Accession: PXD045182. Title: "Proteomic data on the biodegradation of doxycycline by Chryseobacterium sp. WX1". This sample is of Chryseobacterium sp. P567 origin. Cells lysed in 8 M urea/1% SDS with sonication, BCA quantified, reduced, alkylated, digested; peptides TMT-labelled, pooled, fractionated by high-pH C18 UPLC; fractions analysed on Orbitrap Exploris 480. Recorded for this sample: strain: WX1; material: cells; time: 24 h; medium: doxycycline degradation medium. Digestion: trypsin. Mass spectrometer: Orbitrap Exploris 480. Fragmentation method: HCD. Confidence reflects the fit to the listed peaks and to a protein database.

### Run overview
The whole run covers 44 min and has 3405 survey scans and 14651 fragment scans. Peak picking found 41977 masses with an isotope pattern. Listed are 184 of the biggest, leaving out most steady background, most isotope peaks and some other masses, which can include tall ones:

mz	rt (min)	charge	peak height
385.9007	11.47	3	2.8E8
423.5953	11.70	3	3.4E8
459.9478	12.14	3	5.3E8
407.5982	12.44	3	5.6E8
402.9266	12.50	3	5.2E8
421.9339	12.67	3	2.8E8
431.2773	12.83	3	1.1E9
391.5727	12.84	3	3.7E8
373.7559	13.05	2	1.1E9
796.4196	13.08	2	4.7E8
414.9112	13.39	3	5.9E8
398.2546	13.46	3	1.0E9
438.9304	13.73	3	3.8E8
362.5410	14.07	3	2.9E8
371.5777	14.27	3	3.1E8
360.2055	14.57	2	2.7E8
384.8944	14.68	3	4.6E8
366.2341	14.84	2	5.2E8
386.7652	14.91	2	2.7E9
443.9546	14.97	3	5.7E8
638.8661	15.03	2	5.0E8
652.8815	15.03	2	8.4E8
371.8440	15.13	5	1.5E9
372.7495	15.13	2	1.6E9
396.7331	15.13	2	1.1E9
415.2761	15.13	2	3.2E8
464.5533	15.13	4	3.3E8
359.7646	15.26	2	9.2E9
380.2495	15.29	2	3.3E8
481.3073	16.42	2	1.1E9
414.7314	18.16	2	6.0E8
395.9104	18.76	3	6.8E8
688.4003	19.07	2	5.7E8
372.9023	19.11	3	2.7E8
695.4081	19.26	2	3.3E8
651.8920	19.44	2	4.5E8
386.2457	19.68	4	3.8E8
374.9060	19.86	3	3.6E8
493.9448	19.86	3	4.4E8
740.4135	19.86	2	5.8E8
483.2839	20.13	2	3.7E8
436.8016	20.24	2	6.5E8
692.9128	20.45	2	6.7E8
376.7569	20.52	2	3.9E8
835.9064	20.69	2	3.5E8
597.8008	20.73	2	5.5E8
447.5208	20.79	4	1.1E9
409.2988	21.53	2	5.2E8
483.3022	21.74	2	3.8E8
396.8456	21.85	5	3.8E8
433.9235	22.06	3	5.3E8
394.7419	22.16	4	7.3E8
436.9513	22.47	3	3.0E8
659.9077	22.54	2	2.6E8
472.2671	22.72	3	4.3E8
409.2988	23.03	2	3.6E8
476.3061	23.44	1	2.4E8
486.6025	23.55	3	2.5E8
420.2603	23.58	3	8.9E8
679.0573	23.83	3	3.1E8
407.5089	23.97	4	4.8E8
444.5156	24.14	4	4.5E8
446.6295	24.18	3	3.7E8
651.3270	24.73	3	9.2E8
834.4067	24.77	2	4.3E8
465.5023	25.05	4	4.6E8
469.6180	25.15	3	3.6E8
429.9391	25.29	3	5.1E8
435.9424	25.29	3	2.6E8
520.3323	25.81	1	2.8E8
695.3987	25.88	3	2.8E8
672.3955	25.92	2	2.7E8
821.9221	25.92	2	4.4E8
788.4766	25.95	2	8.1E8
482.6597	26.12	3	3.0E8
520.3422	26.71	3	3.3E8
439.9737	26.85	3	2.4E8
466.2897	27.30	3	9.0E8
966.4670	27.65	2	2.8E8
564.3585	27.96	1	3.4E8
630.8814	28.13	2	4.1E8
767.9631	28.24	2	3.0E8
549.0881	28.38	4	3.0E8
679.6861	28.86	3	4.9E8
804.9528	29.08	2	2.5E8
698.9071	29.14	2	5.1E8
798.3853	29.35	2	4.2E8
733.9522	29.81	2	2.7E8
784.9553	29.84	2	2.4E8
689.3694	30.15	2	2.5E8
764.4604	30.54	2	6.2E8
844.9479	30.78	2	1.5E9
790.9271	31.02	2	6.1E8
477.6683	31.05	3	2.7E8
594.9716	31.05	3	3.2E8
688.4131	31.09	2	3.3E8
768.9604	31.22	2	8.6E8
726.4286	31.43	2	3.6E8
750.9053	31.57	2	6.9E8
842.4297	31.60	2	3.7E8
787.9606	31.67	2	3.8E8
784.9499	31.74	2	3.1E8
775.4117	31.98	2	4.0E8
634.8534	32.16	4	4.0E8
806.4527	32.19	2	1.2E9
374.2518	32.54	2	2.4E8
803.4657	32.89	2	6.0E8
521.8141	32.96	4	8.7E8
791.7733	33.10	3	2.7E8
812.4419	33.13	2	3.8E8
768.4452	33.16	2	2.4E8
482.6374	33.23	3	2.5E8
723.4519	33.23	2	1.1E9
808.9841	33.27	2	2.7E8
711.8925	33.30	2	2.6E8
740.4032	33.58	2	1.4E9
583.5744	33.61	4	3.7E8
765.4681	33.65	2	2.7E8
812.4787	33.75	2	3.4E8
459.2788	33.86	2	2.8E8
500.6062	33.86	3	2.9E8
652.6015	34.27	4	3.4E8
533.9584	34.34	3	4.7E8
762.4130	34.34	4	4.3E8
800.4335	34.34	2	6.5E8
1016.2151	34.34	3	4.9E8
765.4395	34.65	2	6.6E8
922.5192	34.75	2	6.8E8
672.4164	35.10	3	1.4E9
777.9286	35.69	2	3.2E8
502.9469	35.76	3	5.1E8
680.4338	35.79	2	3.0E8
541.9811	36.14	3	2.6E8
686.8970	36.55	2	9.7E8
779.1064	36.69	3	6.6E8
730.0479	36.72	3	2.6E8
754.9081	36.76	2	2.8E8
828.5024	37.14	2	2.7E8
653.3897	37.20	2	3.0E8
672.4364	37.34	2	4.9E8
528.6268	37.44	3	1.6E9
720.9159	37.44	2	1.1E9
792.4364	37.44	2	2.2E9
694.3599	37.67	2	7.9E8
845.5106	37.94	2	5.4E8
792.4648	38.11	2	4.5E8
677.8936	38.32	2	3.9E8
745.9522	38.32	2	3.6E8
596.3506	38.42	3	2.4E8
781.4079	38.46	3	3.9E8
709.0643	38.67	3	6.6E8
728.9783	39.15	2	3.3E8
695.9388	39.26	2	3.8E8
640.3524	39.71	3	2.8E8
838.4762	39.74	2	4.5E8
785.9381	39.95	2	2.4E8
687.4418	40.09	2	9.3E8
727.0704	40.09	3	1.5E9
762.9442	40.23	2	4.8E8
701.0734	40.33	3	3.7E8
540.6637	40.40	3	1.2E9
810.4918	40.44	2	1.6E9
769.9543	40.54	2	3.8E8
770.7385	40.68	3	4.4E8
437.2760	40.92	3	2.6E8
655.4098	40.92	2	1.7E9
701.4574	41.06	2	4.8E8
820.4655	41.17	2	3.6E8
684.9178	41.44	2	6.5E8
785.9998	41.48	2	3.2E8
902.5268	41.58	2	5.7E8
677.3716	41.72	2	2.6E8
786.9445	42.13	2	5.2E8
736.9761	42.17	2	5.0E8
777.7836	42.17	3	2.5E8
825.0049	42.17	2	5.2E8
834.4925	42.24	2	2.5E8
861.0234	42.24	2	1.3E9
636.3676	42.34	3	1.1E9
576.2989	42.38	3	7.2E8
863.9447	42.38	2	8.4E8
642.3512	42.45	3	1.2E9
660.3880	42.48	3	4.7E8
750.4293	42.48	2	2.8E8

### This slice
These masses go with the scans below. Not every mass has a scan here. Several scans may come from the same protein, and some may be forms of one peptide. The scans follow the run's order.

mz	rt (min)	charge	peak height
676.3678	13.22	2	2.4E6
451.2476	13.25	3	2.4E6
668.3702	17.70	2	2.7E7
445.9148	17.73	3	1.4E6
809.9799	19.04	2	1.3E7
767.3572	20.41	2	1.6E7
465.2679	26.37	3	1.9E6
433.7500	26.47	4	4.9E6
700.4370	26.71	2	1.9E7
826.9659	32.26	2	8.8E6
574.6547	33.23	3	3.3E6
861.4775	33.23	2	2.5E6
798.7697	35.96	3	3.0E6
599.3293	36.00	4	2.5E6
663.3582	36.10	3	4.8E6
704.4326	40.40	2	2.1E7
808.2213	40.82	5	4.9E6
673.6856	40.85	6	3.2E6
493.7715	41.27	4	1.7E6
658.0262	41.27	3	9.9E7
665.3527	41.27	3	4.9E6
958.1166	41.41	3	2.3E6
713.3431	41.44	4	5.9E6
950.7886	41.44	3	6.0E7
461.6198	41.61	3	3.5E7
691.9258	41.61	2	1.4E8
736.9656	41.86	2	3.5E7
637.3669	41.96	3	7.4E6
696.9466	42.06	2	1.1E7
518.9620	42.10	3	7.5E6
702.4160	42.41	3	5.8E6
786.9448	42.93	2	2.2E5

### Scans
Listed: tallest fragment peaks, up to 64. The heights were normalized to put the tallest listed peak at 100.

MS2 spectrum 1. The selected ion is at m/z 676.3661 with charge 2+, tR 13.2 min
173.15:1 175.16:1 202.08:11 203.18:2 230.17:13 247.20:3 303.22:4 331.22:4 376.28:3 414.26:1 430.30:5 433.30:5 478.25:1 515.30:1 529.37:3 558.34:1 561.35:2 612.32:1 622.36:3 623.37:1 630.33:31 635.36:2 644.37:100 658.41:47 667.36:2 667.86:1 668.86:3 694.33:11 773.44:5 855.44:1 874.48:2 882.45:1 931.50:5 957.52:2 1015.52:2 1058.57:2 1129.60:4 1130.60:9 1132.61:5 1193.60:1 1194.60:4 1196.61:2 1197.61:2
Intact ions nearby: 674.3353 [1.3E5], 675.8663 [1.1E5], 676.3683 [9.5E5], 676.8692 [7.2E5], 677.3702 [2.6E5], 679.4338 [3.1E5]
Likeliest peptide: (tmt)-TM(ox)TDPQGK(tmt) 0.99
Source protein: Uncharacterized protein (EU348_03895, A0A411DJ26, Chryseobacterium indologenes)
Fragment annotation: 230.17 [cleaved tag], 303.22 [a1], 331.22 [b1], 376.28 [y1], 414.26 [b2-CH4SO], 433.30 [y2], 478.25 [b2], 515.30 [b3-CH4SO], 561.35 [y3], 630.33 [b4-CH4SO], 644.37 [p-CH4SO++], 658.41 [y4], 667.36 [p-H2O++], 667.86 [p-NH3++], 694.33 [b4], 773.44 [y5], 855.44 [b6-CH4SO], 874.48 [y6], 957.52 [y7-CH4SO]

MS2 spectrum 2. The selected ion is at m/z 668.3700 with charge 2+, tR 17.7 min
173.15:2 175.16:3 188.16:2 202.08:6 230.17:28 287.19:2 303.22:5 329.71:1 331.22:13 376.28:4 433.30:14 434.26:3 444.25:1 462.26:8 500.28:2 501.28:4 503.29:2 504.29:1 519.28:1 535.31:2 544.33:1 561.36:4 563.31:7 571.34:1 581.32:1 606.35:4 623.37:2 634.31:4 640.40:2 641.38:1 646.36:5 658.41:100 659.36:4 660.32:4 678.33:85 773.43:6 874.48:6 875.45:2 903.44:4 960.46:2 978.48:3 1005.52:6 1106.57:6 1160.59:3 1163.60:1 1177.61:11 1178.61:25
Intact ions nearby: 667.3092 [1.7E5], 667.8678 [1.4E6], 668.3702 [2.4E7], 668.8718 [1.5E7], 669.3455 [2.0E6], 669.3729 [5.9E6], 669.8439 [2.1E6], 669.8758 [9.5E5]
Against scan 1, the neutral mass is about 15.99 Da lighter. Shared peaks include that scan's b1, y1, y2, y3, y4, y5 and y6. Moved by the same mass: that scan's b2 to 462.26, b4 to 678.33.
Likeliest peptide: (tmt)-TMTDPQGK(tmt) 0.99
Source protein: Uncharacterized protein (EU348_03895, A0A411DJ26, Chryseobacterium indologenes)
Fragment annotation: 230.17 [cleaved tag], 303.22 [a1], 329.71 [y4++], 331.22 [b1], 376.28 [y1], 433.30 [y2], 434.26 [a2], 444.25 [b2-H2O], 462.26 [b2], 535.31 [a3], 544.33 [y3-NH3], 561.36 [y3], 563.31 [b3], 640.40 [y4-H2O], 641.38 [y4-NH3], 658.41 [y4], 659.36 [p-H2O++], 660.32 [b4-H2O], 678.33 [b4], 773.43 [y5], 874.48 [y6], 875.45 [a6], 903.44 [b6], 960.46 [b7], 1005.52 [y7]

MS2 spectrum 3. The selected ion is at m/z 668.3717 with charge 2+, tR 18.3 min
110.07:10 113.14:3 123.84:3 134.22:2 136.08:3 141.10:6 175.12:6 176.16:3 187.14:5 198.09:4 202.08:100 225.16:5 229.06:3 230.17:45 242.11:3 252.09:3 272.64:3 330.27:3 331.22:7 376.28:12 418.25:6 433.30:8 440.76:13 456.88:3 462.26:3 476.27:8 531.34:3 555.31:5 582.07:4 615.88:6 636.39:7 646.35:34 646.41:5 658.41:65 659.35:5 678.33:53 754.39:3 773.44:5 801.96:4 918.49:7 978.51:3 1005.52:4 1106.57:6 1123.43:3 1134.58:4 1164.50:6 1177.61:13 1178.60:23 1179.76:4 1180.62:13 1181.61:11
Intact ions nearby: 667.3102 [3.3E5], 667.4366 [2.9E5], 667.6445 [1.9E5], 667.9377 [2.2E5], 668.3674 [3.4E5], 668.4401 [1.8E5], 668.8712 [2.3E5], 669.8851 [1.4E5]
The same precursor as scan 2. The peaks in common include that scan's b1, b2, b4, y1, y2, y4, y5 and y7.
Likeliest peptide: (tmt)-TMTDPQGK(tmt) 0.98
Source protein: Uncharacterized protein (EU348_03895, A0A411DJ26, Chryseobacterium indologenes)
Fragment annotation: 230.17 [cleaved tag], 331.22 [b1], 376.28 [y1], 433.30 [y2], 462.26 [b2], 658.41 [y4], 678.33 [b4], 773.44 [y5], 1005.52 [y7]

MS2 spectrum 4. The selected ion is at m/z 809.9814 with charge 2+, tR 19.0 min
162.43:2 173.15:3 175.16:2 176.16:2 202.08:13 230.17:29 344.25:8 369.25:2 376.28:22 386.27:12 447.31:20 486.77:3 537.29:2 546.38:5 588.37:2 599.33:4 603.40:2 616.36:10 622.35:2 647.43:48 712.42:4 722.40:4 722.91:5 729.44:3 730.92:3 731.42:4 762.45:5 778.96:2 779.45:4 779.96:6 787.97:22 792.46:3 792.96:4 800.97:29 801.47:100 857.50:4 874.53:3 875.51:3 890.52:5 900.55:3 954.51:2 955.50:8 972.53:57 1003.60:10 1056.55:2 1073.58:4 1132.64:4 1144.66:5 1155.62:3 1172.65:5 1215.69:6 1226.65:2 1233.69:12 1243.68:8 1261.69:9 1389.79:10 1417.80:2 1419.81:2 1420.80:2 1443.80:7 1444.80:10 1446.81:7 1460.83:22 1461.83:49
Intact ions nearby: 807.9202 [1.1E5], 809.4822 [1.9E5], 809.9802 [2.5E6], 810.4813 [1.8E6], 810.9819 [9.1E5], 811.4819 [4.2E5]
Likeliest peptide: (tmt)-RTEIQDTVAK(tmt) 0.99
Source protein: Acetyl-coenzyme A carboxylase carboxyl transferase subunit beta (accD, A0AAD1DWL6, Chryseobacterium indologenes)
Fragment annotation: 230.17 [cleaved tag], 376.28 [y1], 386.27 [b1], 447.31 [y2], 486.77 [b6++], 537.29 [b7++], 546.38 [y3], 588.37 [a3], 599.33 [b3-NH3], 616.36 [b3], 622.35 [b9++], 647.43 [y4], 712.42 [b4-NH3], 729.44 [b4], 762.45 [y5], 800.97 [p-H2O++], 801.47 [p-NH3++], 857.50 [b5], 890.52 [y6], 954.51 [b6-H2O], 955.50 [b6-NH3], 972.53 [b6], 1003.60 [y7], 1056.55 [b7-NH3], 1073.58 [b7], 1132.64 [y8], 1144.66 [a8], 1155.62 [b8-NH3], 1172.65 [b8], 1215.69 [a9], 1226.65 [b9-NH3], 1233.69 [y9], 1243.68 [b9]

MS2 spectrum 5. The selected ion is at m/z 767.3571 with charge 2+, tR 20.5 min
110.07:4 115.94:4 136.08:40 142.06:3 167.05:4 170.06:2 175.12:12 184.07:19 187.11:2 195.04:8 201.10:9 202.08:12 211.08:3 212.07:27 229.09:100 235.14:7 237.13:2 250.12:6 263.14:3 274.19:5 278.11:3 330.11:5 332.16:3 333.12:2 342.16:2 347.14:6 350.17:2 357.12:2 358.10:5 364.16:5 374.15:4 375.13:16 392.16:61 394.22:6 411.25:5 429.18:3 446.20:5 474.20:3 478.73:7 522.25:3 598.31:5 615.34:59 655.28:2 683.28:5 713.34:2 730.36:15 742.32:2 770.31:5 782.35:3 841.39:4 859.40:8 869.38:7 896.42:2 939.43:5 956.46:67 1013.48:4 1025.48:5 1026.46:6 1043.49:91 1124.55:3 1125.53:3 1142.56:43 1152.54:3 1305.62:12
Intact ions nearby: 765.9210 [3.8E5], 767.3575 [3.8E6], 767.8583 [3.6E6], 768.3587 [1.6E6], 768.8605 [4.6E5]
Likeliest peptide: NNYVSPEDGFHVR 0.99
Source protein: Acetyl-coenzyme A carboxylase carboxyl transferase subunit beta (accD, A0AAD1DWL6, Chryseobacterium indologenes)
Fragment annotation: 110.07 [Imm-H], 136.08 [Imm-Y], 175.12 [y1], 187.11 [internal VS], 201.10 [a2], 211.08 [b2-H2O], 212.07 [b2-NH3], 229.09 [b2], 235.14 [internal YV-CO], 237.13 [internal HV], 250.12 [internal NY-CO], 263.14 [internal YV], 274.19 [y2], 278.11 [internal NY], 332.16 [internal YVS-H2O], 342.16 [internal GFH], 350.17 [internal YVS], 364.16 [a3], 374.15 [b3-H2O], 375.13 [b3-NH3], 392.16 [b3], 394.22 [y3-NH3], 411.25 [y3], 474.20 [b4-NH3], 478.73 [y8++], 522.25 [y9++], 598.31 [y5-NH3], 615.34 [y5], 683.28 [internal PEDGFH], 713.34 [y6-NH3], 730.36 [y6], 841.39 [y7-H2O], 859.40 [y7], 939.43 [y8-NH3], 956.46 [y8], 1025.48 [y9-H2O], 1026.46 [y9-NH3], 1043.49 [y9], 1124.55 [y10-H2O], 1125.53 [y10-NH3], 1142.56 [y10], 1305.62 [y11]

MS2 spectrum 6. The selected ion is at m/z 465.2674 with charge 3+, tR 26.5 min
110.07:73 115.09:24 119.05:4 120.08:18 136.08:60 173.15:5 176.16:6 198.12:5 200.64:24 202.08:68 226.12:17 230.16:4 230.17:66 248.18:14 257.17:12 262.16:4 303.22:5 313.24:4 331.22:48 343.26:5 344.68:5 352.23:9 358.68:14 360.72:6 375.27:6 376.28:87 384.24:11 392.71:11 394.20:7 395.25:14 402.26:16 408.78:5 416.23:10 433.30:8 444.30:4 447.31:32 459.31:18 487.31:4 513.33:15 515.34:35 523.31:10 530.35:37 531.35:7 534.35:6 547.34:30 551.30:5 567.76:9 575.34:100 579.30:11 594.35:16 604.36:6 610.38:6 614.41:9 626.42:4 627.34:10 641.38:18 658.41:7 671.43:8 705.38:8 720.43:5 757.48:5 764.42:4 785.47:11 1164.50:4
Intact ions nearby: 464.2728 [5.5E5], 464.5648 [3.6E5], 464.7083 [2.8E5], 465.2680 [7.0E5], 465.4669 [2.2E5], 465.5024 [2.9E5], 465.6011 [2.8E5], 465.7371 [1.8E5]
Likeliest peptide: (tmt)-TPFPQAM(ox)K(tmt) 0.95
Source protein: Class A beta-lactamase-related serine hydrolase (EU348_13100, A0A411DP40, Chryseobacterium indologenes)
Fragment annotation: 120.08 [Imm-F], 230.17 [cleaved tag], 262.16 [y2++], 303.22 [a1], 331.22 [b1], 376.28 [y1], 459.31 [y2-CH4SO], 523.31 [y2], 530.35 [y3-CH4SO], 547.34 [a3], 575.34 [b3], 594.35 [y3], 658.41 [y4-CH4SO], 705.38 [y4-NH3]

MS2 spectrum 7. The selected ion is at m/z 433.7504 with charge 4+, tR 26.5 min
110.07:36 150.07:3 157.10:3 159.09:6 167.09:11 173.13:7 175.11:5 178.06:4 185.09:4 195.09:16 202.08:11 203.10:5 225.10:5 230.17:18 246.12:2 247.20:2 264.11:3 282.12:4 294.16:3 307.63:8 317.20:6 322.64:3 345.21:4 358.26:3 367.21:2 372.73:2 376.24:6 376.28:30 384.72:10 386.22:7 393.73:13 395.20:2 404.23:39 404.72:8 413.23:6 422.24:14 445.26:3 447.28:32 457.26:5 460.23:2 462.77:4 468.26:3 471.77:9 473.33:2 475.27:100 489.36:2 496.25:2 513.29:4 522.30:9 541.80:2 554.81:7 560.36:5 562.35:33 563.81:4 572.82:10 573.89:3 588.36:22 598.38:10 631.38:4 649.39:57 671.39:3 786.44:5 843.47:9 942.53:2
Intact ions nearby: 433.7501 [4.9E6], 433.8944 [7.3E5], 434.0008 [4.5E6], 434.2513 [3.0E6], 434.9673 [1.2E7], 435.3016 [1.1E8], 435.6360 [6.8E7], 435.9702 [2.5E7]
Likeliest peptide: (tmt)-SSAITTVGHSWK(tmt) 0.99
Source protein: T9SS type A sorting domain-containing protein (EU348_08870, A0A411DLN1, Chryseobacterium indologenes)
Fragment annotation: 110.07 [Imm-H], 157.10 [internal VG], 159.09 [Imm-W], 167.09 [internal GH-CO], 175.11 [internal TT-CO], 185.09 [internal TT-H2O], 195.09 [internal GH], 203.10 [internal TT], 225.10 [internal HS], 230.17 [cleaved tag], 264.11 [internal GHS-H2O], 282.12 [internal GHS], 294.16 [internal VGH], 317.20 [b1], 358.26 [y1-H2O], 376.24 [a2], 376.28 [y1], 384.72 [y4-H2O++], 386.22 [b2-H2O], 393.73 [y4++], 395.20 [internal TVGH], 404.23 [b2], 413.23 [y5-H2O++], 422.24 [y5++], 447.28 [a3], 457.26 [b3-H2O], 462.77 [y6-H2O++], 471.77 [y6++], 475.27 [b3], 513.29 [y7-H2O++], 522.30 [y7++], 560.36 [a4], 562.35 [y2], 563.81 [y8-H2O++], 572.82 [y8++], 588.36 [b4], 631.38 [y3-H2O], 649.39 [y3], 671.39 [b5-H2O], 786.44 [y4], 843.47 [y5], 942.53 [y6]

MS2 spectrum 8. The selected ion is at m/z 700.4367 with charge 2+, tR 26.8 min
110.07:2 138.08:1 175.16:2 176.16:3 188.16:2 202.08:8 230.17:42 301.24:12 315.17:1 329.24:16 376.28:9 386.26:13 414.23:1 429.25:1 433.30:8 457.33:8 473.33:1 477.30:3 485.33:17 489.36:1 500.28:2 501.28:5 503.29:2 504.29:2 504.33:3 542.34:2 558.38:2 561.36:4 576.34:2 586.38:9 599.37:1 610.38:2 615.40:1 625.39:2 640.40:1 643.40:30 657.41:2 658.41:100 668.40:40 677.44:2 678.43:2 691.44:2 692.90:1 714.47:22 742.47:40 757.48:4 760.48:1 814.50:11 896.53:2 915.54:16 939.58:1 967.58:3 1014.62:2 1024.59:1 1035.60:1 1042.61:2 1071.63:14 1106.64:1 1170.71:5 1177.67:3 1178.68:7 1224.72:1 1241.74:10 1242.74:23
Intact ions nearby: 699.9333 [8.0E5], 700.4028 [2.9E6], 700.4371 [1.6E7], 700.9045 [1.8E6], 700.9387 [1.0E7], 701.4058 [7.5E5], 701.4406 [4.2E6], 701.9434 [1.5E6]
Likeliest peptide: (tmt)-VGVTGVPGAGK(tmt) 0.99
Source protein: Methylmalonyl Co-A mutase-associated GTPase MeaB (meaB, A0A411DP42, Chryseobacterium indologenes)
Fragment annotation: 230.17 [cleaved tag], 301.24 [a1], 315.17 [internal GVTG], 329.24 [b1], 376.28 [y1], 386.26 [b2], 433.30 [y2], 457.33 [a3], 485.33 [b3], 504.33 [y3], 558.38 [a4], 561.36 [y4], 586.38 [b4], 615.40 [a5], 625.39 [b5-H2O], 643.40 [b5], 658.41 [y5], 691.44 [p-H2O++], 714.47 [a6], 742.47 [b6], 757.48 [y6], 814.50 [y7], 896.53 [b8], 915.54 [y8], 939.58 [a9], 967.58 [b9], 1014.62 [y9], 1024.59 [b10], 1071.63 [y10]

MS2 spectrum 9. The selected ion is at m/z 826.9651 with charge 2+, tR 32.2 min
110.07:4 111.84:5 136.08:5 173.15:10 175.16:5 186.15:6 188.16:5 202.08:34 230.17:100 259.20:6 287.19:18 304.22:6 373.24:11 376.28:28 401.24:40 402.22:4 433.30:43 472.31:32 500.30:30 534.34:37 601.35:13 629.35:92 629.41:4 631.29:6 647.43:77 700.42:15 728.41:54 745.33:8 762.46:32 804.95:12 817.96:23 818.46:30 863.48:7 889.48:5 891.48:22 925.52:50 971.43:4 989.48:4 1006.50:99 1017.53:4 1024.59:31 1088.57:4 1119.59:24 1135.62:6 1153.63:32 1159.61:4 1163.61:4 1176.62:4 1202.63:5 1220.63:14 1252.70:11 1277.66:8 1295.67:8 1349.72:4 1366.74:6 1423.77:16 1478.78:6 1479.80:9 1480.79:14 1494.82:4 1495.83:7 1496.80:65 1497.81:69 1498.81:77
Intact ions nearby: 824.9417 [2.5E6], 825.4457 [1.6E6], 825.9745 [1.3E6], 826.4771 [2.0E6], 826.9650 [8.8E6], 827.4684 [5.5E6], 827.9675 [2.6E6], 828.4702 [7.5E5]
Likeliest peptide: (tmt)-GNVEVYDLTGK(tmt) 0.99
Source protein: a variant or close relative of T9SS type A sorting domain-containing protein (EU348_08870, A0A411DLN1, Chryseobacterium indologenes)
Fragment annotation: 136.08 [Imm-Y], 230.17 [cleaved tag], 259.20 [a1], 287.19 [b1], 373.24 [a2], 376.28 [y1], 401.24 [b2], 433.30 [y2], 472.31 [a3], 500.30 [b3], 534.34 [y3], 601.35 [a4], 629.35 [b4], 629.41 [y4-H2O], 647.43 [y4], 700.42 [a5], 728.41 [b5], 762.46 [y5], 817.96 [p-H2O++], 818.46 [p-NH3++], 863.48 [a6], 891.48 [b6], 925.52 [y6], 989.48 [b7-NH3], 1006.50 [b7], 1024.59 [y7], 1119.59 [b8], 1135.62 [y8-H2O], 1153.63 [y8], 1202.63 [b9-H2O], 1220.63 [b9], 1252.70 [y9], 1277.66 [b10], 1349.72 [y10-NH3], 1366.74 [y10]

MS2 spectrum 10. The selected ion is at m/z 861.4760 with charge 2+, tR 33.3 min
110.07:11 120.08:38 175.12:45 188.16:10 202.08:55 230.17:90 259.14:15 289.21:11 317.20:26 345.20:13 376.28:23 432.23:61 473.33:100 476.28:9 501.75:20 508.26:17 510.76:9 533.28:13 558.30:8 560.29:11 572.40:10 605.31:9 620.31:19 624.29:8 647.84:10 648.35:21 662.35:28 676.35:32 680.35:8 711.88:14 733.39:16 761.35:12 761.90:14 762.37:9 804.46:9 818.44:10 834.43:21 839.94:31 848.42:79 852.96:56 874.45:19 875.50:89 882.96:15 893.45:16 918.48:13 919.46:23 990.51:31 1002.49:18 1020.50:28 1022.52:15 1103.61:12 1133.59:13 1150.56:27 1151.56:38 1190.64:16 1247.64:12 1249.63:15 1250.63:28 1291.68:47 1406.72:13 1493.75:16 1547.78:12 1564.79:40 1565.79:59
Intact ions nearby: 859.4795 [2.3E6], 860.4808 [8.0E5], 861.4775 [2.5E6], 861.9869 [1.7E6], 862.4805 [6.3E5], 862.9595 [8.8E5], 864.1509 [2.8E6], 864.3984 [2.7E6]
Likeliest peptide: (tmt)-SNENSLFEVPK(tmt) 0.99
Source protein: Flavin reductase family protein (EU348_15495, A0A411DQ53, Chryseobacterium indologenes)
Fragment annotation: 120.08 [Imm-F], 230.17 [cleaved tag], 289.21 [a1], 317.20 [b1], 376.28 [y1], 473.33 [y2], 560.29 [b3], 572.40 [y3], 874.45 [b6], 1150.56 [b8], 1151.56 [b8 M+1], 1249.63 [b9]

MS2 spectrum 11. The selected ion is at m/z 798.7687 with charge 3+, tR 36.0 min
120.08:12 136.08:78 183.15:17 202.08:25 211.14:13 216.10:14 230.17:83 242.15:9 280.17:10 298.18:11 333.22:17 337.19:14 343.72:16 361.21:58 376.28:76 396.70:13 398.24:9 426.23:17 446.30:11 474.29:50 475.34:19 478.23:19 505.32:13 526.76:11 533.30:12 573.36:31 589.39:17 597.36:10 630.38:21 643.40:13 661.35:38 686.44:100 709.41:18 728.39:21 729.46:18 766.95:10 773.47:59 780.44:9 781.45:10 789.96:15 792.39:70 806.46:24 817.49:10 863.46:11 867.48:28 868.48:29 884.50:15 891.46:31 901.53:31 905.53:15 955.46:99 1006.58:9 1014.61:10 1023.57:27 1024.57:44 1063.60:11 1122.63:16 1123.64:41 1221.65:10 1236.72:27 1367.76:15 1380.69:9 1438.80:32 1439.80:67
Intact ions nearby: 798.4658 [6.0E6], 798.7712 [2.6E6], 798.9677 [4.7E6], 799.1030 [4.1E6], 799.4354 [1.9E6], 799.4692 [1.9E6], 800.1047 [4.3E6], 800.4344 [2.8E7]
Likeliest peptide: (tmt)-M(ox)GVQMYPLSGAIQSPNVK(tmt) 0.99
Source protein: T9SS type A sorting domain-containing protein (EU348_08870, A0A411DLN1, Chryseobacterium indologenes)
Fragment annotation: 136.08 [Imm-Y], 216.10 [internal SGA], 230.17 [cleaved tag], 242.15 [internal GAI], 280.17 [internal PLS-H2O], 298.18 [internal PLS], 343.72 [y4++], 376.28 [y1], 426.23 [internal IQSP], 475.34 [y2], 533.30 [b3], 589.39 [y3], 597.36 [b4-CH4SO], 661.35 [b4], 686.44 [y4], 728.39 [b5-CH4SO], 773.47 [y5], 792.39 [b5], 867.48 [y14++], 884.50 [y6-NH3], 891.46 [b6-CH4SO], 901.53 [y6], 955.46 [b6], 1014.61 [y7], 1380.69 [b11]

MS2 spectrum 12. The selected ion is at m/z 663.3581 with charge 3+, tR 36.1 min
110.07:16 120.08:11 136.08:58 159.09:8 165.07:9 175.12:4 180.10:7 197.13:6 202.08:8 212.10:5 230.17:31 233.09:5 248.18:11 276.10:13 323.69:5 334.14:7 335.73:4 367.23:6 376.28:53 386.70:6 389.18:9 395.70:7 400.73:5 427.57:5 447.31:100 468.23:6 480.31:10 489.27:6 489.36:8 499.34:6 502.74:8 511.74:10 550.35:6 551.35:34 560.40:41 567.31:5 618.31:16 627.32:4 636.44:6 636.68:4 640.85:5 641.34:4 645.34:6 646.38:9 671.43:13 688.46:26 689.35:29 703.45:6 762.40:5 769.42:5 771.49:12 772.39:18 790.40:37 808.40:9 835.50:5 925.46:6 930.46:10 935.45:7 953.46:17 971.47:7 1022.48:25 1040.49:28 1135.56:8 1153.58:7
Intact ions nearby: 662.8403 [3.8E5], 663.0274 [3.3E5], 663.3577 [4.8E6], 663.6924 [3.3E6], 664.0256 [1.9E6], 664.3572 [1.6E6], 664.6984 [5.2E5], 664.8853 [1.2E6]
Likeliest peptide: (tmt)-MQEATYSLM(ox)QLAK(tmt) 0.99
Source protein: Acetyl-coenzyme A carboxylase carboxyl transferase subunit beta (accD, A0AAD1DWL6, Chryseobacterium indologenes)
Fragment annotation: 136.08 [Imm-Y], 230.17 [cleaved tag], 276.10 [internal M(ox)Q], 376.28 [y1], 389.18 [internal LM(ox)Q], 447.31 [y2], 489.27 [b2], 560.40 [y3], 618.31 [b3], 671.43 [y4-NH3], 688.46 [y4], 689.35 [b4], 762.40 [a5], 771.49 [y5-CH4SO], 772.39 [b5-H2O], 790.40 [b5], 835.50 [y5], 925.46 [a6], 935.45 [b6-H2O], 953.46 [b6], 1022.48 [b7-H2O], 1040.49 [b7], 1135.56 [b8-H2O], 1153.58 [b8]

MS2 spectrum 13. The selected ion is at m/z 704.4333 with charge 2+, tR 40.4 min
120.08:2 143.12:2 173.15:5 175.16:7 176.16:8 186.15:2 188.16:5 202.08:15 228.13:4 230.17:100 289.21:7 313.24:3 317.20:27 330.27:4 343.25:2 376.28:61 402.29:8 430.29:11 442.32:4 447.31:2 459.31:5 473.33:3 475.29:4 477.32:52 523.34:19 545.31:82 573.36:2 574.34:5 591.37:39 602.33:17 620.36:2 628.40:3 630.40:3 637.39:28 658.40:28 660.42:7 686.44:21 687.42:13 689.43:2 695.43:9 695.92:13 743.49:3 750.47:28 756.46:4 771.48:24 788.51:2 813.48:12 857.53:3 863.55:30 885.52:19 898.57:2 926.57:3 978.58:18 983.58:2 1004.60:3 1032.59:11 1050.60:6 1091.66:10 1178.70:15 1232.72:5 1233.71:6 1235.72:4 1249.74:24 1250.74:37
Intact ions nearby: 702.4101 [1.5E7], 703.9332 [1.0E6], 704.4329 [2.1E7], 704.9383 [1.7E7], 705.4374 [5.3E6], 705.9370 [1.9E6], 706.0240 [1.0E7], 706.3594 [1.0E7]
Likeliest peptide: (tmt)-SIDILNFK(tmt) 0.99
Source protein: Acetyl-coenzyme A carboxylase carboxyl transferase subunit beta (accD, A0AAD1DWL6, Chryseobacterium indologenes)
Fragment annotation: 120.08 [Imm-F], 228.13 [internal LN], 230.17 [cleaved tag], 289.21 [a1], 317.20 [b1], 376.28 [y1], 402.29 [a2], 430.29 [b2], 523.34 [y2], 545.31 [b3], 620.36 [y3-NH3], 630.40 [a4], 637.39 [y3], 658.40 [b4], 695.43 [p-H2O++], 695.92 [p-NH3++], 743.49 [a5], 750.47 [y4], 771.48 [b5], 857.53 [a6], 863.55 [y5], 885.52 [b6], 978.58 [y6], 1004.60 [a7], 1032.59 [b7], 1091.66 [y7]

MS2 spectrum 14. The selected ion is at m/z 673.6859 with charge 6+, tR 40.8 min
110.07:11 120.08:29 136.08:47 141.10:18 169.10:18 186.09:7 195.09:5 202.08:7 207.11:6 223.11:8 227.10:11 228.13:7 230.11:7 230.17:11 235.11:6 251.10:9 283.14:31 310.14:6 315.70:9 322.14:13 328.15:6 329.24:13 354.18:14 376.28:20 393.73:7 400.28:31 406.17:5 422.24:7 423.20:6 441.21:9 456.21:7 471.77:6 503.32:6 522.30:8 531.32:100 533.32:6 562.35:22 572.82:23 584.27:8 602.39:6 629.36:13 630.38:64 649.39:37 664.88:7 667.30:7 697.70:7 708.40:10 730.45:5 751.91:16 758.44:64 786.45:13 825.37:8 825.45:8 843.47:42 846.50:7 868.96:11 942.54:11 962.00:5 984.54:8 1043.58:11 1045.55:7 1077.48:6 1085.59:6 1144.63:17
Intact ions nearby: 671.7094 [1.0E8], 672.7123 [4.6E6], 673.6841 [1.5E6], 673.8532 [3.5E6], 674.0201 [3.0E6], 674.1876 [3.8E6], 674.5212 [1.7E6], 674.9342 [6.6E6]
Relative to scan 7, the neutral mass is about 2305.10 Da heavier. Recurring here: that scan's y4, y4++, y5, y5++, y6, y6++, y7++ and y8++.
Likeliest peptide: (tmt)-VAMVQPETQQTAAYAIP(ox)ANASFSSAITTVGHSWK(tmt) 0.98
Source protein: T9SS type A sorting domain-containing protein (EU348_08870, A0A411DLN1, Chryseobacterium indologenes)
Fragment annotation: 110.07 [Imm-H], 120.08 [Imm-F], 136.08 [Imm-Y], 186.09 [internal AN], 195.09 [internal GH], 207.11 [internal AY-CO], 227.10 [internal PE], 228.13 [internal VQ], 230.11 [internal TQ], 230.17 [cleaved tag], 235.11 [internal AY], 310.14 [internal PET-H2O], 322.14 [internal SFS], 328.15 [internal PET], 329.24 [b1], 376.28 [y1], 393.73 [y4++], 400.28 [b2], 422.24 [y5++], 456.21 [internal QPET], 471.77 [y6++], 503.32 [a3], 522.30 [y7++], 531.32 [b3], 562.35 [y2], 572.82 [y8++], 584.27 [internal PETQQ], 602.39 [a4], 629.36 [y9++], 630.38 [b4], 649.39 [y3], 664.88 [y10++], 708.40 [y11++], 730.45 [a5], 751.91 [y12++], 758.44 [b5], 786.45 [y4], 825.45 [y13++], 843.47 [y5], 868.96 [y14++], 942.54 [y6], 984.54 [b7], 1043.58 [y7], 1085.59 [b8], 1144.63 [y8]

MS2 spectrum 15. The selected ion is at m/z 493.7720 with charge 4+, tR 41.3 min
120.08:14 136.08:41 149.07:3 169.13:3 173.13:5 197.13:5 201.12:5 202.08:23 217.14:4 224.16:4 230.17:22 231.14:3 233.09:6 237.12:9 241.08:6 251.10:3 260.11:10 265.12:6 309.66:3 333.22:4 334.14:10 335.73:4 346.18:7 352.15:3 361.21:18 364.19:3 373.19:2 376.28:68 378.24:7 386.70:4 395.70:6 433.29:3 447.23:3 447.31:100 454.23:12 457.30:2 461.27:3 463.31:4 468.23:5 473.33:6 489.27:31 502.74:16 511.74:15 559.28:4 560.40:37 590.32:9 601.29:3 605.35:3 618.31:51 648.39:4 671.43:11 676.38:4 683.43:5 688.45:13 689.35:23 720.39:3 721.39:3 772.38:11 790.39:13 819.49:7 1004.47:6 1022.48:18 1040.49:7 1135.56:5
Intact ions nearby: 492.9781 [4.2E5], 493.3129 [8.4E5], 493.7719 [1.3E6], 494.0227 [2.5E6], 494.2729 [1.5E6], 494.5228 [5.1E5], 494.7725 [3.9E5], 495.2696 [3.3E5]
Relative to scan 12, this peptide measures about 15.99 Da lighter. Shared peaks include that scan's b3, b4, b5, b7, y1, y2, y3 and y4. Shifted by that mass: that scan's y5 to 819.49.
Likeliest peptide: (tmt)-MQEATYSLMQLAK(tmt) 0.99
Source protein: Acetyl-coenzyme A carboxylase carboxyl transferase subunit beta (accD, A0AAD1DWL6, Chryseobacterium indologenes)
Fragment annotation: 136.08 [Imm-Y], 173.13 [internal SL-CO], 201.12 [internal SL], 224.16 [y2++], 230.17 [cleaved tag], 233.09 [internal YS-H2O], 237.12 [internal TY-CO], 251.10 [internal YS], 260.11 [internal MQ], 265.12 [internal TY], 333.22 [a1], 334.14 [internal TYS-H2O], 346.18 [internal YSL-H2O], 352.15 [internal TYS], 361.21 [b1], 364.19 [internal YSL], 373.19 [internal LMQ], 376.28 [y1], 447.31 [y2], 461.27 [a2], 489.27 [b2], 560.40 [y3], 590.32 [a3], 601.29 [b3-NH3], 618.31 [b3], 671.43 [y4-NH3], 688.45 [y4], 689.35 [b4], 772.38 [b5-H2O], 790.39 [b5], 819.49 [y5], 1022.48 [b7-H2O], 1040.49 [b7], 1135.56 [b8-H2O]

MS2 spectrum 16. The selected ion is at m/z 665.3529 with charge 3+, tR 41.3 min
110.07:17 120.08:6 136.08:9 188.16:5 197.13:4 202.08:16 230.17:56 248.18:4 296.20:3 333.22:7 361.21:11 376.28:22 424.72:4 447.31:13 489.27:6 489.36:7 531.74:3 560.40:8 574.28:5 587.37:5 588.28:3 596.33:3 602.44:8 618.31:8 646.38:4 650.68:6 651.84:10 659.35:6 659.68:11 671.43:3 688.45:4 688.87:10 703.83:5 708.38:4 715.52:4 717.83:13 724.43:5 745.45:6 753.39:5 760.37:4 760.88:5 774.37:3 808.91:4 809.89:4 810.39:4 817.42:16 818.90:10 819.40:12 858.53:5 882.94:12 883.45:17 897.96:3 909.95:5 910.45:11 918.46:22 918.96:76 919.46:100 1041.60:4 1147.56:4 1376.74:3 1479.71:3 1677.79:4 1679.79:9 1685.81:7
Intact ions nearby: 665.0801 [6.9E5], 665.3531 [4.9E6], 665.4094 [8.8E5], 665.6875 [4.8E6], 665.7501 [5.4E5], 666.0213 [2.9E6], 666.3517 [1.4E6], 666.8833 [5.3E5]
Likeliest peptide: unidentified

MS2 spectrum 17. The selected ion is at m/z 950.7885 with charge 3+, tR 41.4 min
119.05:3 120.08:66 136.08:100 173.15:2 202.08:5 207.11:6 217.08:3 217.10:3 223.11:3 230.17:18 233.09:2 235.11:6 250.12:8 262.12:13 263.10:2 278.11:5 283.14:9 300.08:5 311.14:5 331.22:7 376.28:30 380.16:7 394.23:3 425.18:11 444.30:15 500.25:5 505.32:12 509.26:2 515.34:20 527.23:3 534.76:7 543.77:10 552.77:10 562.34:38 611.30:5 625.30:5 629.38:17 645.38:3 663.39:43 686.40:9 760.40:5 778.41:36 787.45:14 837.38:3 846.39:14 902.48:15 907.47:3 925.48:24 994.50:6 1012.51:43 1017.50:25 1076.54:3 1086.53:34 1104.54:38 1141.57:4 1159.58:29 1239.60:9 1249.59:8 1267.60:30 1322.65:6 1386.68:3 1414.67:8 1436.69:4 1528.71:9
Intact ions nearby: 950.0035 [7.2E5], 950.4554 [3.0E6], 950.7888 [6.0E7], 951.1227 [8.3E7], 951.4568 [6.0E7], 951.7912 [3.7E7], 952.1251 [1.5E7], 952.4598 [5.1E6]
Likeliest peptide: (tmt)-TIANGTDDSYFNYFSFDTGEK(tmt) 0.99
Source protein: T9SS type A sorting domain-containing protein (EU348_08870, A0A411DLN1, Chryseobacterium indologenes)
Fragment annotation: 120.08 [Imm-F], 136.08 [Imm-Y], 207.11 [internal FS-CO], 217.08 [internal TD], 217.10 [internal FS-H2O], 230.17 [cleaved tag], 235.11 [internal FS], 250.12 [internal NY-CO], 262.12 [internal FN], 263.10 [internal FD], 278.11 [internal NY], 283.14 [internal YF-CO], 311.14 [internal YF], 331.22 [b1], 376.28 [y1], 425.18 [internal YFN], 444.30 [b2], 505.32 [y2], 515.34 [b3], 562.34 [y3], 629.38 [b4], 645.38 [y4-H2O], 663.39 [y4], 686.40 [b5], 760.40 [y5-H2O], 778.41 [y5], 787.45 [b6], 902.48 [b7], 907.47 [y6-H2O], 925.48 [y6], 994.50 [y7-H2O], 1012.51 [y7], 1017.50 [b8], 1076.54 [a9], 1086.53 [b9-H2O], 1104.54 [b9], 1141.57 [y8-H2O], 1159.58 [y8], 1239.60 [a10], 1249.59 [b10-H2O], 1267.60 [b10], 1322.65 [y9], 1386.68 [a11], 1414.67 [b11], 1436.69 [y10], 1528.71 [b12]

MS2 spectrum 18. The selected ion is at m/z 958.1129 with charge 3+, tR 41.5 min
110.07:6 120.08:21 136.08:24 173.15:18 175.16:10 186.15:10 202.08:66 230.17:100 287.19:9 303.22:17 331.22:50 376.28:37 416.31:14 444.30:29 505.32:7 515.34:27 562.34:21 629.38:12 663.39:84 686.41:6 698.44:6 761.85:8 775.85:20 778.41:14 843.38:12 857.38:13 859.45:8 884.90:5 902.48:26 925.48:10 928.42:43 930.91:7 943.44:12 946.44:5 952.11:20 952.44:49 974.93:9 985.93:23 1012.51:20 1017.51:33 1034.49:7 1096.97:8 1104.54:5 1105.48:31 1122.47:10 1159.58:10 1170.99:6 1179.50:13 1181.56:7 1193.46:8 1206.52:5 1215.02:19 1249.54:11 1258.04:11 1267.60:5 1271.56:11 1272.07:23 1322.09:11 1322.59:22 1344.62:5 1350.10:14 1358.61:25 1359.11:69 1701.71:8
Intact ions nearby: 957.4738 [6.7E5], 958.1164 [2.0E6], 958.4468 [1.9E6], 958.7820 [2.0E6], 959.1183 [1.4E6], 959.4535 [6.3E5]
Likeliest peptide: unknown

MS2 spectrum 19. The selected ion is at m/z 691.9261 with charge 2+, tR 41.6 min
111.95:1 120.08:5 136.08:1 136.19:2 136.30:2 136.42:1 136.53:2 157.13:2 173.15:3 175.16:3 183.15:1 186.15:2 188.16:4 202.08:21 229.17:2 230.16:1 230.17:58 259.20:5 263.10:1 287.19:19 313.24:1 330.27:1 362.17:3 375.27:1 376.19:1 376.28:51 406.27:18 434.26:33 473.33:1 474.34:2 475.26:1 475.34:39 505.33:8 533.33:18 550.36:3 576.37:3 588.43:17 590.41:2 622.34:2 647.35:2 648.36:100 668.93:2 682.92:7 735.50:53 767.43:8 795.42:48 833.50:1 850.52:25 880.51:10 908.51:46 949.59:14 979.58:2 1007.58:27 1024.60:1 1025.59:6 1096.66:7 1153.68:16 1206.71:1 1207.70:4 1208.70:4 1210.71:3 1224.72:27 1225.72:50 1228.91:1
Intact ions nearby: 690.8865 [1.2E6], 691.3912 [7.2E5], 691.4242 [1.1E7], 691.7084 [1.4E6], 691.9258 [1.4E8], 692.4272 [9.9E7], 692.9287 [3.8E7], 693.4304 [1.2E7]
Likeliest peptide: (tmt)-GFVDFIVK(tmt) 0.99
Source protein: Acetyl-coenzyme A carboxylase carboxyl transferase subunit beta (accD, A0AAD1DWL6, Chryseobacterium indologenes)
Fragment annotation: 120.08 [Imm-F], 230.17 [cleaved tag], 259.20 [a1], 263.10 [internal DF], 287.19 [b1], 362.17 [internal FVD], 376.19 [internal DFI], 376.28 [y1], 406.27 [a2], 434.26 [b2], 475.26 [internal VDFI], 475.34 [y2], 505.33 [a3], 533.33 [b3], 588.43 [y3], 648.36 [b4], 682.92 [p-H2O++], 735.50 [y4], 767.43 [a5], 795.42 [b5], 833.50 [y5-NH3], 850.52 [y5], 880.51 [a6], 908.51 [b6], 949.59 [y6], 979.58 [a7], 1007.58 [b7], 1096.66 [y7]

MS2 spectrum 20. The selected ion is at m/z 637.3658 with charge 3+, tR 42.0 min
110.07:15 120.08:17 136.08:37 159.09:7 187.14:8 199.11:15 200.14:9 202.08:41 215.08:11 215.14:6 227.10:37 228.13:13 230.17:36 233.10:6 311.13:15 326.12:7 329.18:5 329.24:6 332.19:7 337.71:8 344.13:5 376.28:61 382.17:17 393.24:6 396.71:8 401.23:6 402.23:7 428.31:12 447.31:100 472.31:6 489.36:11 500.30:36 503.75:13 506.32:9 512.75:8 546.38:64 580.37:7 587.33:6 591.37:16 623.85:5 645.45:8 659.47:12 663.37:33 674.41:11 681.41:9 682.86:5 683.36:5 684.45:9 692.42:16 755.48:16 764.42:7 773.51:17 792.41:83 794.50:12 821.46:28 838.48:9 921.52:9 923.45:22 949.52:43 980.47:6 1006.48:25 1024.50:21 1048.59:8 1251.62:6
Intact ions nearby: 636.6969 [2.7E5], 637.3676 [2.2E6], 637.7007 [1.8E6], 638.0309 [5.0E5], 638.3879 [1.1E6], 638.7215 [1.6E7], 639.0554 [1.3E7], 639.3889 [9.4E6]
Likeliest peptide: (tmt)-GNVYEMTLNLVAK(tmt) 0.99
Source protein: Uncharacterized protein (EU348_03895, A0A411DJ26, Chryseobacterium indologenes)
Fragment annotation: 136.08 [Imm-Y], 187.14 [internal TL-CO], 200.14 [internal LN-CO], 215.08 [internal MT-H2O], 215.14 [internal TL], 228.13 [internal LN], 230.17 [cleaved tag], 233.10 [internal MT], 329.18 [internal TLN], 376.28 [y1], 401.23 [b2], 447.31 [y2], 472.31 [a3], 500.30 [b3], 546.38 [y3], 659.47 [y4], 663.37 [b4], 764.42 [a5], 773.51 [y5], 792.41 [b5], 923.45 [b6], 1006.48 [b7-H2O], 1024.50 [b7], 1251.62 [b9]

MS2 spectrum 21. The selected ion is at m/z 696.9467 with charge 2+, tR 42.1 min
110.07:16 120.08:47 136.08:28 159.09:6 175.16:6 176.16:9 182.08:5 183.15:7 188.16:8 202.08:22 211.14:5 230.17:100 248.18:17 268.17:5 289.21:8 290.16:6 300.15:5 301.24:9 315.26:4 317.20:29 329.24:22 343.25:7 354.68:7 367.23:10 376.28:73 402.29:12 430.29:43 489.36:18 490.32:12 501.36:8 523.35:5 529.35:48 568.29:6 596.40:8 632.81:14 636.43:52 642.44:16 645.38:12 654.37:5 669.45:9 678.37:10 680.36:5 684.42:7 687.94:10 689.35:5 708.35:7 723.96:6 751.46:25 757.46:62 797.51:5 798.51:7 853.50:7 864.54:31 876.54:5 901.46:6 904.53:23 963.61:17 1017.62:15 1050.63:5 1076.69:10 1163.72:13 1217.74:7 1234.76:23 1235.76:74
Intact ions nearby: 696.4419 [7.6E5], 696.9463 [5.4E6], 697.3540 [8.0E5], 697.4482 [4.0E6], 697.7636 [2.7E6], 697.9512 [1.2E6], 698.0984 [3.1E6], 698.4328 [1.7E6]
Likeliest peptide: (tmt)-VTVIDFIK(tmt) 0.50 or (tmt)-VTVIFDIK(tmt) 0.25
Fragment annotation, assuming the first: 120.08 [Imm-F], 230.17 [cleaved tag], 301.24 [a1], 329.24 [b1], 367.23 [y4-H2O++], 376.28 [y1], 402.29 [a2], 430.29 [b2], 489.36 [y2], 501.36 [a3], 529.35 [b3], 636.43 [y3], 642.44 [b4], 687.94 [p-H2O++], 751.46 [y4], 757.46 [b5], 864.54 [y5], 876.54 [a6], 904.53 [b6], 963.61 [y6], 1017.62 [b7]

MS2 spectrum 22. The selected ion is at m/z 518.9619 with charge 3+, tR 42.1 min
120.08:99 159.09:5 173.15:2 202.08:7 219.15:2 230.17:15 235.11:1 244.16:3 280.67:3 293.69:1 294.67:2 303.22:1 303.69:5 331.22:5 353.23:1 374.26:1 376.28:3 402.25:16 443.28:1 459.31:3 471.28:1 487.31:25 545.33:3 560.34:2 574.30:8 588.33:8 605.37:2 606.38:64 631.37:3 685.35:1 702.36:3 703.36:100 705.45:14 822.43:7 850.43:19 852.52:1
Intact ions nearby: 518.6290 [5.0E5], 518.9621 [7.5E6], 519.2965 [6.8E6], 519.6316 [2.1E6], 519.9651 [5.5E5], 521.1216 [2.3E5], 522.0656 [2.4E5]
Likeliest peptide: (tmt)-TAWDFVFT(-h2o)K(tmt) 0.90
Source protein: T9SS type A sorting domain-containing protein (EU348_08870, A0A411DLN1, Chryseobacterium indologenes)
Fragment annotation: 120.08 [Imm-F], 159.09 [Imm-W], 230.17 [cleaved tag], 303.22 [a1], 303.69 [y3++], 331.22 [b1], 353.23 [y4++], 374.26 [a2], 376.28 [y1], 402.25 [b2], 459.31 [y2], 560.34 [a3], 588.33 [b3], 606.38 [y3], 685.35 [b4-H2O], 703.36 [b4], 705.45 [y4], 822.43 [a5], 850.43 [b5], 852.52 [y5]

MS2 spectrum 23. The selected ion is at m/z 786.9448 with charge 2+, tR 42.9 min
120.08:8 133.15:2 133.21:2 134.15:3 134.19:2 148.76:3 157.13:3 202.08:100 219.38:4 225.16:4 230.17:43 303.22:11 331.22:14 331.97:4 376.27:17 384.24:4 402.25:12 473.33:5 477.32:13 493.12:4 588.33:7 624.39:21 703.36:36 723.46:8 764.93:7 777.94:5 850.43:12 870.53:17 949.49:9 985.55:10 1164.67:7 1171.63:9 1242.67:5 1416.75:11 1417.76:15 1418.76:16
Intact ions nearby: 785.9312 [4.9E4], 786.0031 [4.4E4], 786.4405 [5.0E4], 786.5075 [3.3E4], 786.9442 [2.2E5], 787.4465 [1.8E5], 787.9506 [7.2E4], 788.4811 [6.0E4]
Compared with scan 22, the neutral mass is about 18.01 Da heavier. The peaks in common include scan 22's b1, b2, b3, b4, b5 and y1. Moved by the same mass: scan 22's y2 to 477.32, y3 to 624.39, y4 to 723.46, y5 to 870.53.
Likeliest peptide: (tmt)-TAWDFVFTK(tmt) 0.99
Source protein: T9SS type A sorting domain-containing protein (EU348_08870, A0A411DLN1, Chryseobacterium indologenes)
Fragment annotation: 120.08 [Imm-F], 230.17 [cleaved tag], 303.22 [a1], 331.22 [b1], 376.27 [y1], 384.24 [b2-H2O], 402.25 [b2], 477.32 [y2], 588.33 [b3], 624.39 [y3], 703.36 [b4], 723.46 [y4], 777.94 [p-H2O++], 850.43 [b5], 870.53 [y5], 949.49 [b6], 985.55 [y6], 1171.63 [y7], 1242.67 [y8]

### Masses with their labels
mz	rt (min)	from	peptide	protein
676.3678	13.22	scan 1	(tmt)-TM(ox)TDPQGK(tmt)	Uncharacterized protein (A0A411DJ26)
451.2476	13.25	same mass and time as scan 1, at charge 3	(tmt)-TM(ox)TDPQGK(tmt)	Uncharacterized protein (A0A411DJ26)
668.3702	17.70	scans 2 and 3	(tmt)-TMTDPQGK(tmt)	Uncharacterized protein (A0A411DJ26)
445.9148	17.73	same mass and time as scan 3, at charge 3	(tmt)-TMTDPQGK(tmt)	Uncharacterized protein (A0A411DJ26)
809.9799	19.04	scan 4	(tmt)-RTEIQDTVAK(tmt)	accD
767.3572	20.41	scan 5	NNYVSPEDGFHVR	accD
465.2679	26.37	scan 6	(tmt)-TPFPQAM(ox)K(tmt)	Class A beta-lactamase-related serine hydrolase (A0A411DP40)
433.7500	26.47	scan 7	(tmt)-SSAITTVGHSWK(tmt)	T9SS type A sorting domain-containing protein (A0A411DLN1)
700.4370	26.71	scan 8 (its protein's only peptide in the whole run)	(tmt)-VGVTGVPGAGK(tmt)	meaB (rests on one peptide)
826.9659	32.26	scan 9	(tmt)-GNVEVYDLTGK(tmt)	a variant or close relative of T9SS type A sorting domain-containing protein (A0A411DLN1)
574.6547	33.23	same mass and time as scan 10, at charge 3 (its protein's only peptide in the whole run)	(tmt)-SNENSLFEVPK(tmt)	Flavin reductase family protein (A0A411DQ53) (rests on one peptide)
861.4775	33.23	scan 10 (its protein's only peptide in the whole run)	(tmt)-SNENSLFEVPK(tmt)	Flavin reductase family protein (A0A411DQ53) (rests on one peptide)
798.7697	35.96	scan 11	(tmt)-M(ox)GVQMYPLSGAIQSPNVK(tmt)	T9SS type A sorting domain-containing protein (A0A411DLN1)
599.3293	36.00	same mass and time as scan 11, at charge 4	(tmt)-M(ox)GVQMYPLSGAIQSPNVK(tmt)	T9SS type A sorting domain-containing protein (A0A411DLN1)
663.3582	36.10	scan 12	(tmt)-MQEATYSLM(ox)QLAK(tmt)	accD
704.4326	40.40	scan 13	(tmt)-SIDILNFK(tmt)	accD
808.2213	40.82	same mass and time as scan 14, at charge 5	(tmt)-VAMVQPETQQTAAYAIP(ox)ANASFSSAITTVGHSWK(tmt)	T9SS type A sorting domain-containing protein (A0A411DLN1)
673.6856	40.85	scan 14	(tmt)-VAMVQPETQQTAAYAIP(ox)ANASFSSAITTVGHSWK(tmt)	T9SS type A sorting domain-containing protein (A0A411DLN1)
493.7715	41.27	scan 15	(tmt)-MQEATYSLMQLAK(tmt)	accD
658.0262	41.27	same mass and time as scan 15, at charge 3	(tmt)-MQEATYSLMQLAK(tmt)	accD
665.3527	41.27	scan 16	unknown	-
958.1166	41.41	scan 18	unknown	-
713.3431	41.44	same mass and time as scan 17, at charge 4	(tmt)-TIANGTDDSYFNYFSFDTGEK(tmt)	T9SS type A sorting domain-containing protein (A0A411DLN1)
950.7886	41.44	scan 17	(tmt)-TIANGTDDSYFNYFSFDTGEK(tmt)	T9SS type A sorting domain-containing protein (A0A411DLN1)
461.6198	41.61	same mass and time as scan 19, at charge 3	(tmt)-GFVDFIVK(tmt)	accD
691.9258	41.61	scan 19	(tmt)-GFVDFIVK(tmt)	accD
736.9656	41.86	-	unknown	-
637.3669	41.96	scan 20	(tmt)-GNVYEMTLNLVAK(tmt)	Uncharacterized protein (A0A411DJ26)
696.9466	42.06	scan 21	(tmt)-VTVIDFIK(tmt) (uncertain)	-
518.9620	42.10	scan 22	(tmt)-TAWDFVFT(-h2o)K(tmt)	T9SS type A sorting domain-containing protein (A0A411DLN1)
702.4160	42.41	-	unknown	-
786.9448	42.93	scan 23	(tmt)-TAWDFVFTK(tmt)	T9SS type A sorting domain-containing protein (A0A411DLN1)

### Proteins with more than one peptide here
- Scans 1, 2, 3 and 20: 2 peptides of Uncharacterized protein (EU348_03895, A0A411DJ26, Chryseobacterium indologenes). These scans cover residues 84-91 and 112-124 of its 349 residues.
- Scans 4, 5, 12, 13, 15 and 19: 5 peptides of Acetyl-coenzyme A carboxylase carboxyl transferase subunit beta (accD, A0AAD1DWL6, Chryseobacterium indologenes). These scans cover residues 45-57, 82-89, 170-182 and 258-275 of its 284 residues.
- Scans 7, 9, 11, 14, 17, 22 and 23: 6 peptides of T9SS type A sorting domain-containing protein (EU348_08870, A0A411DLN1, Chryseobacterium indologenes) or of its close relatives.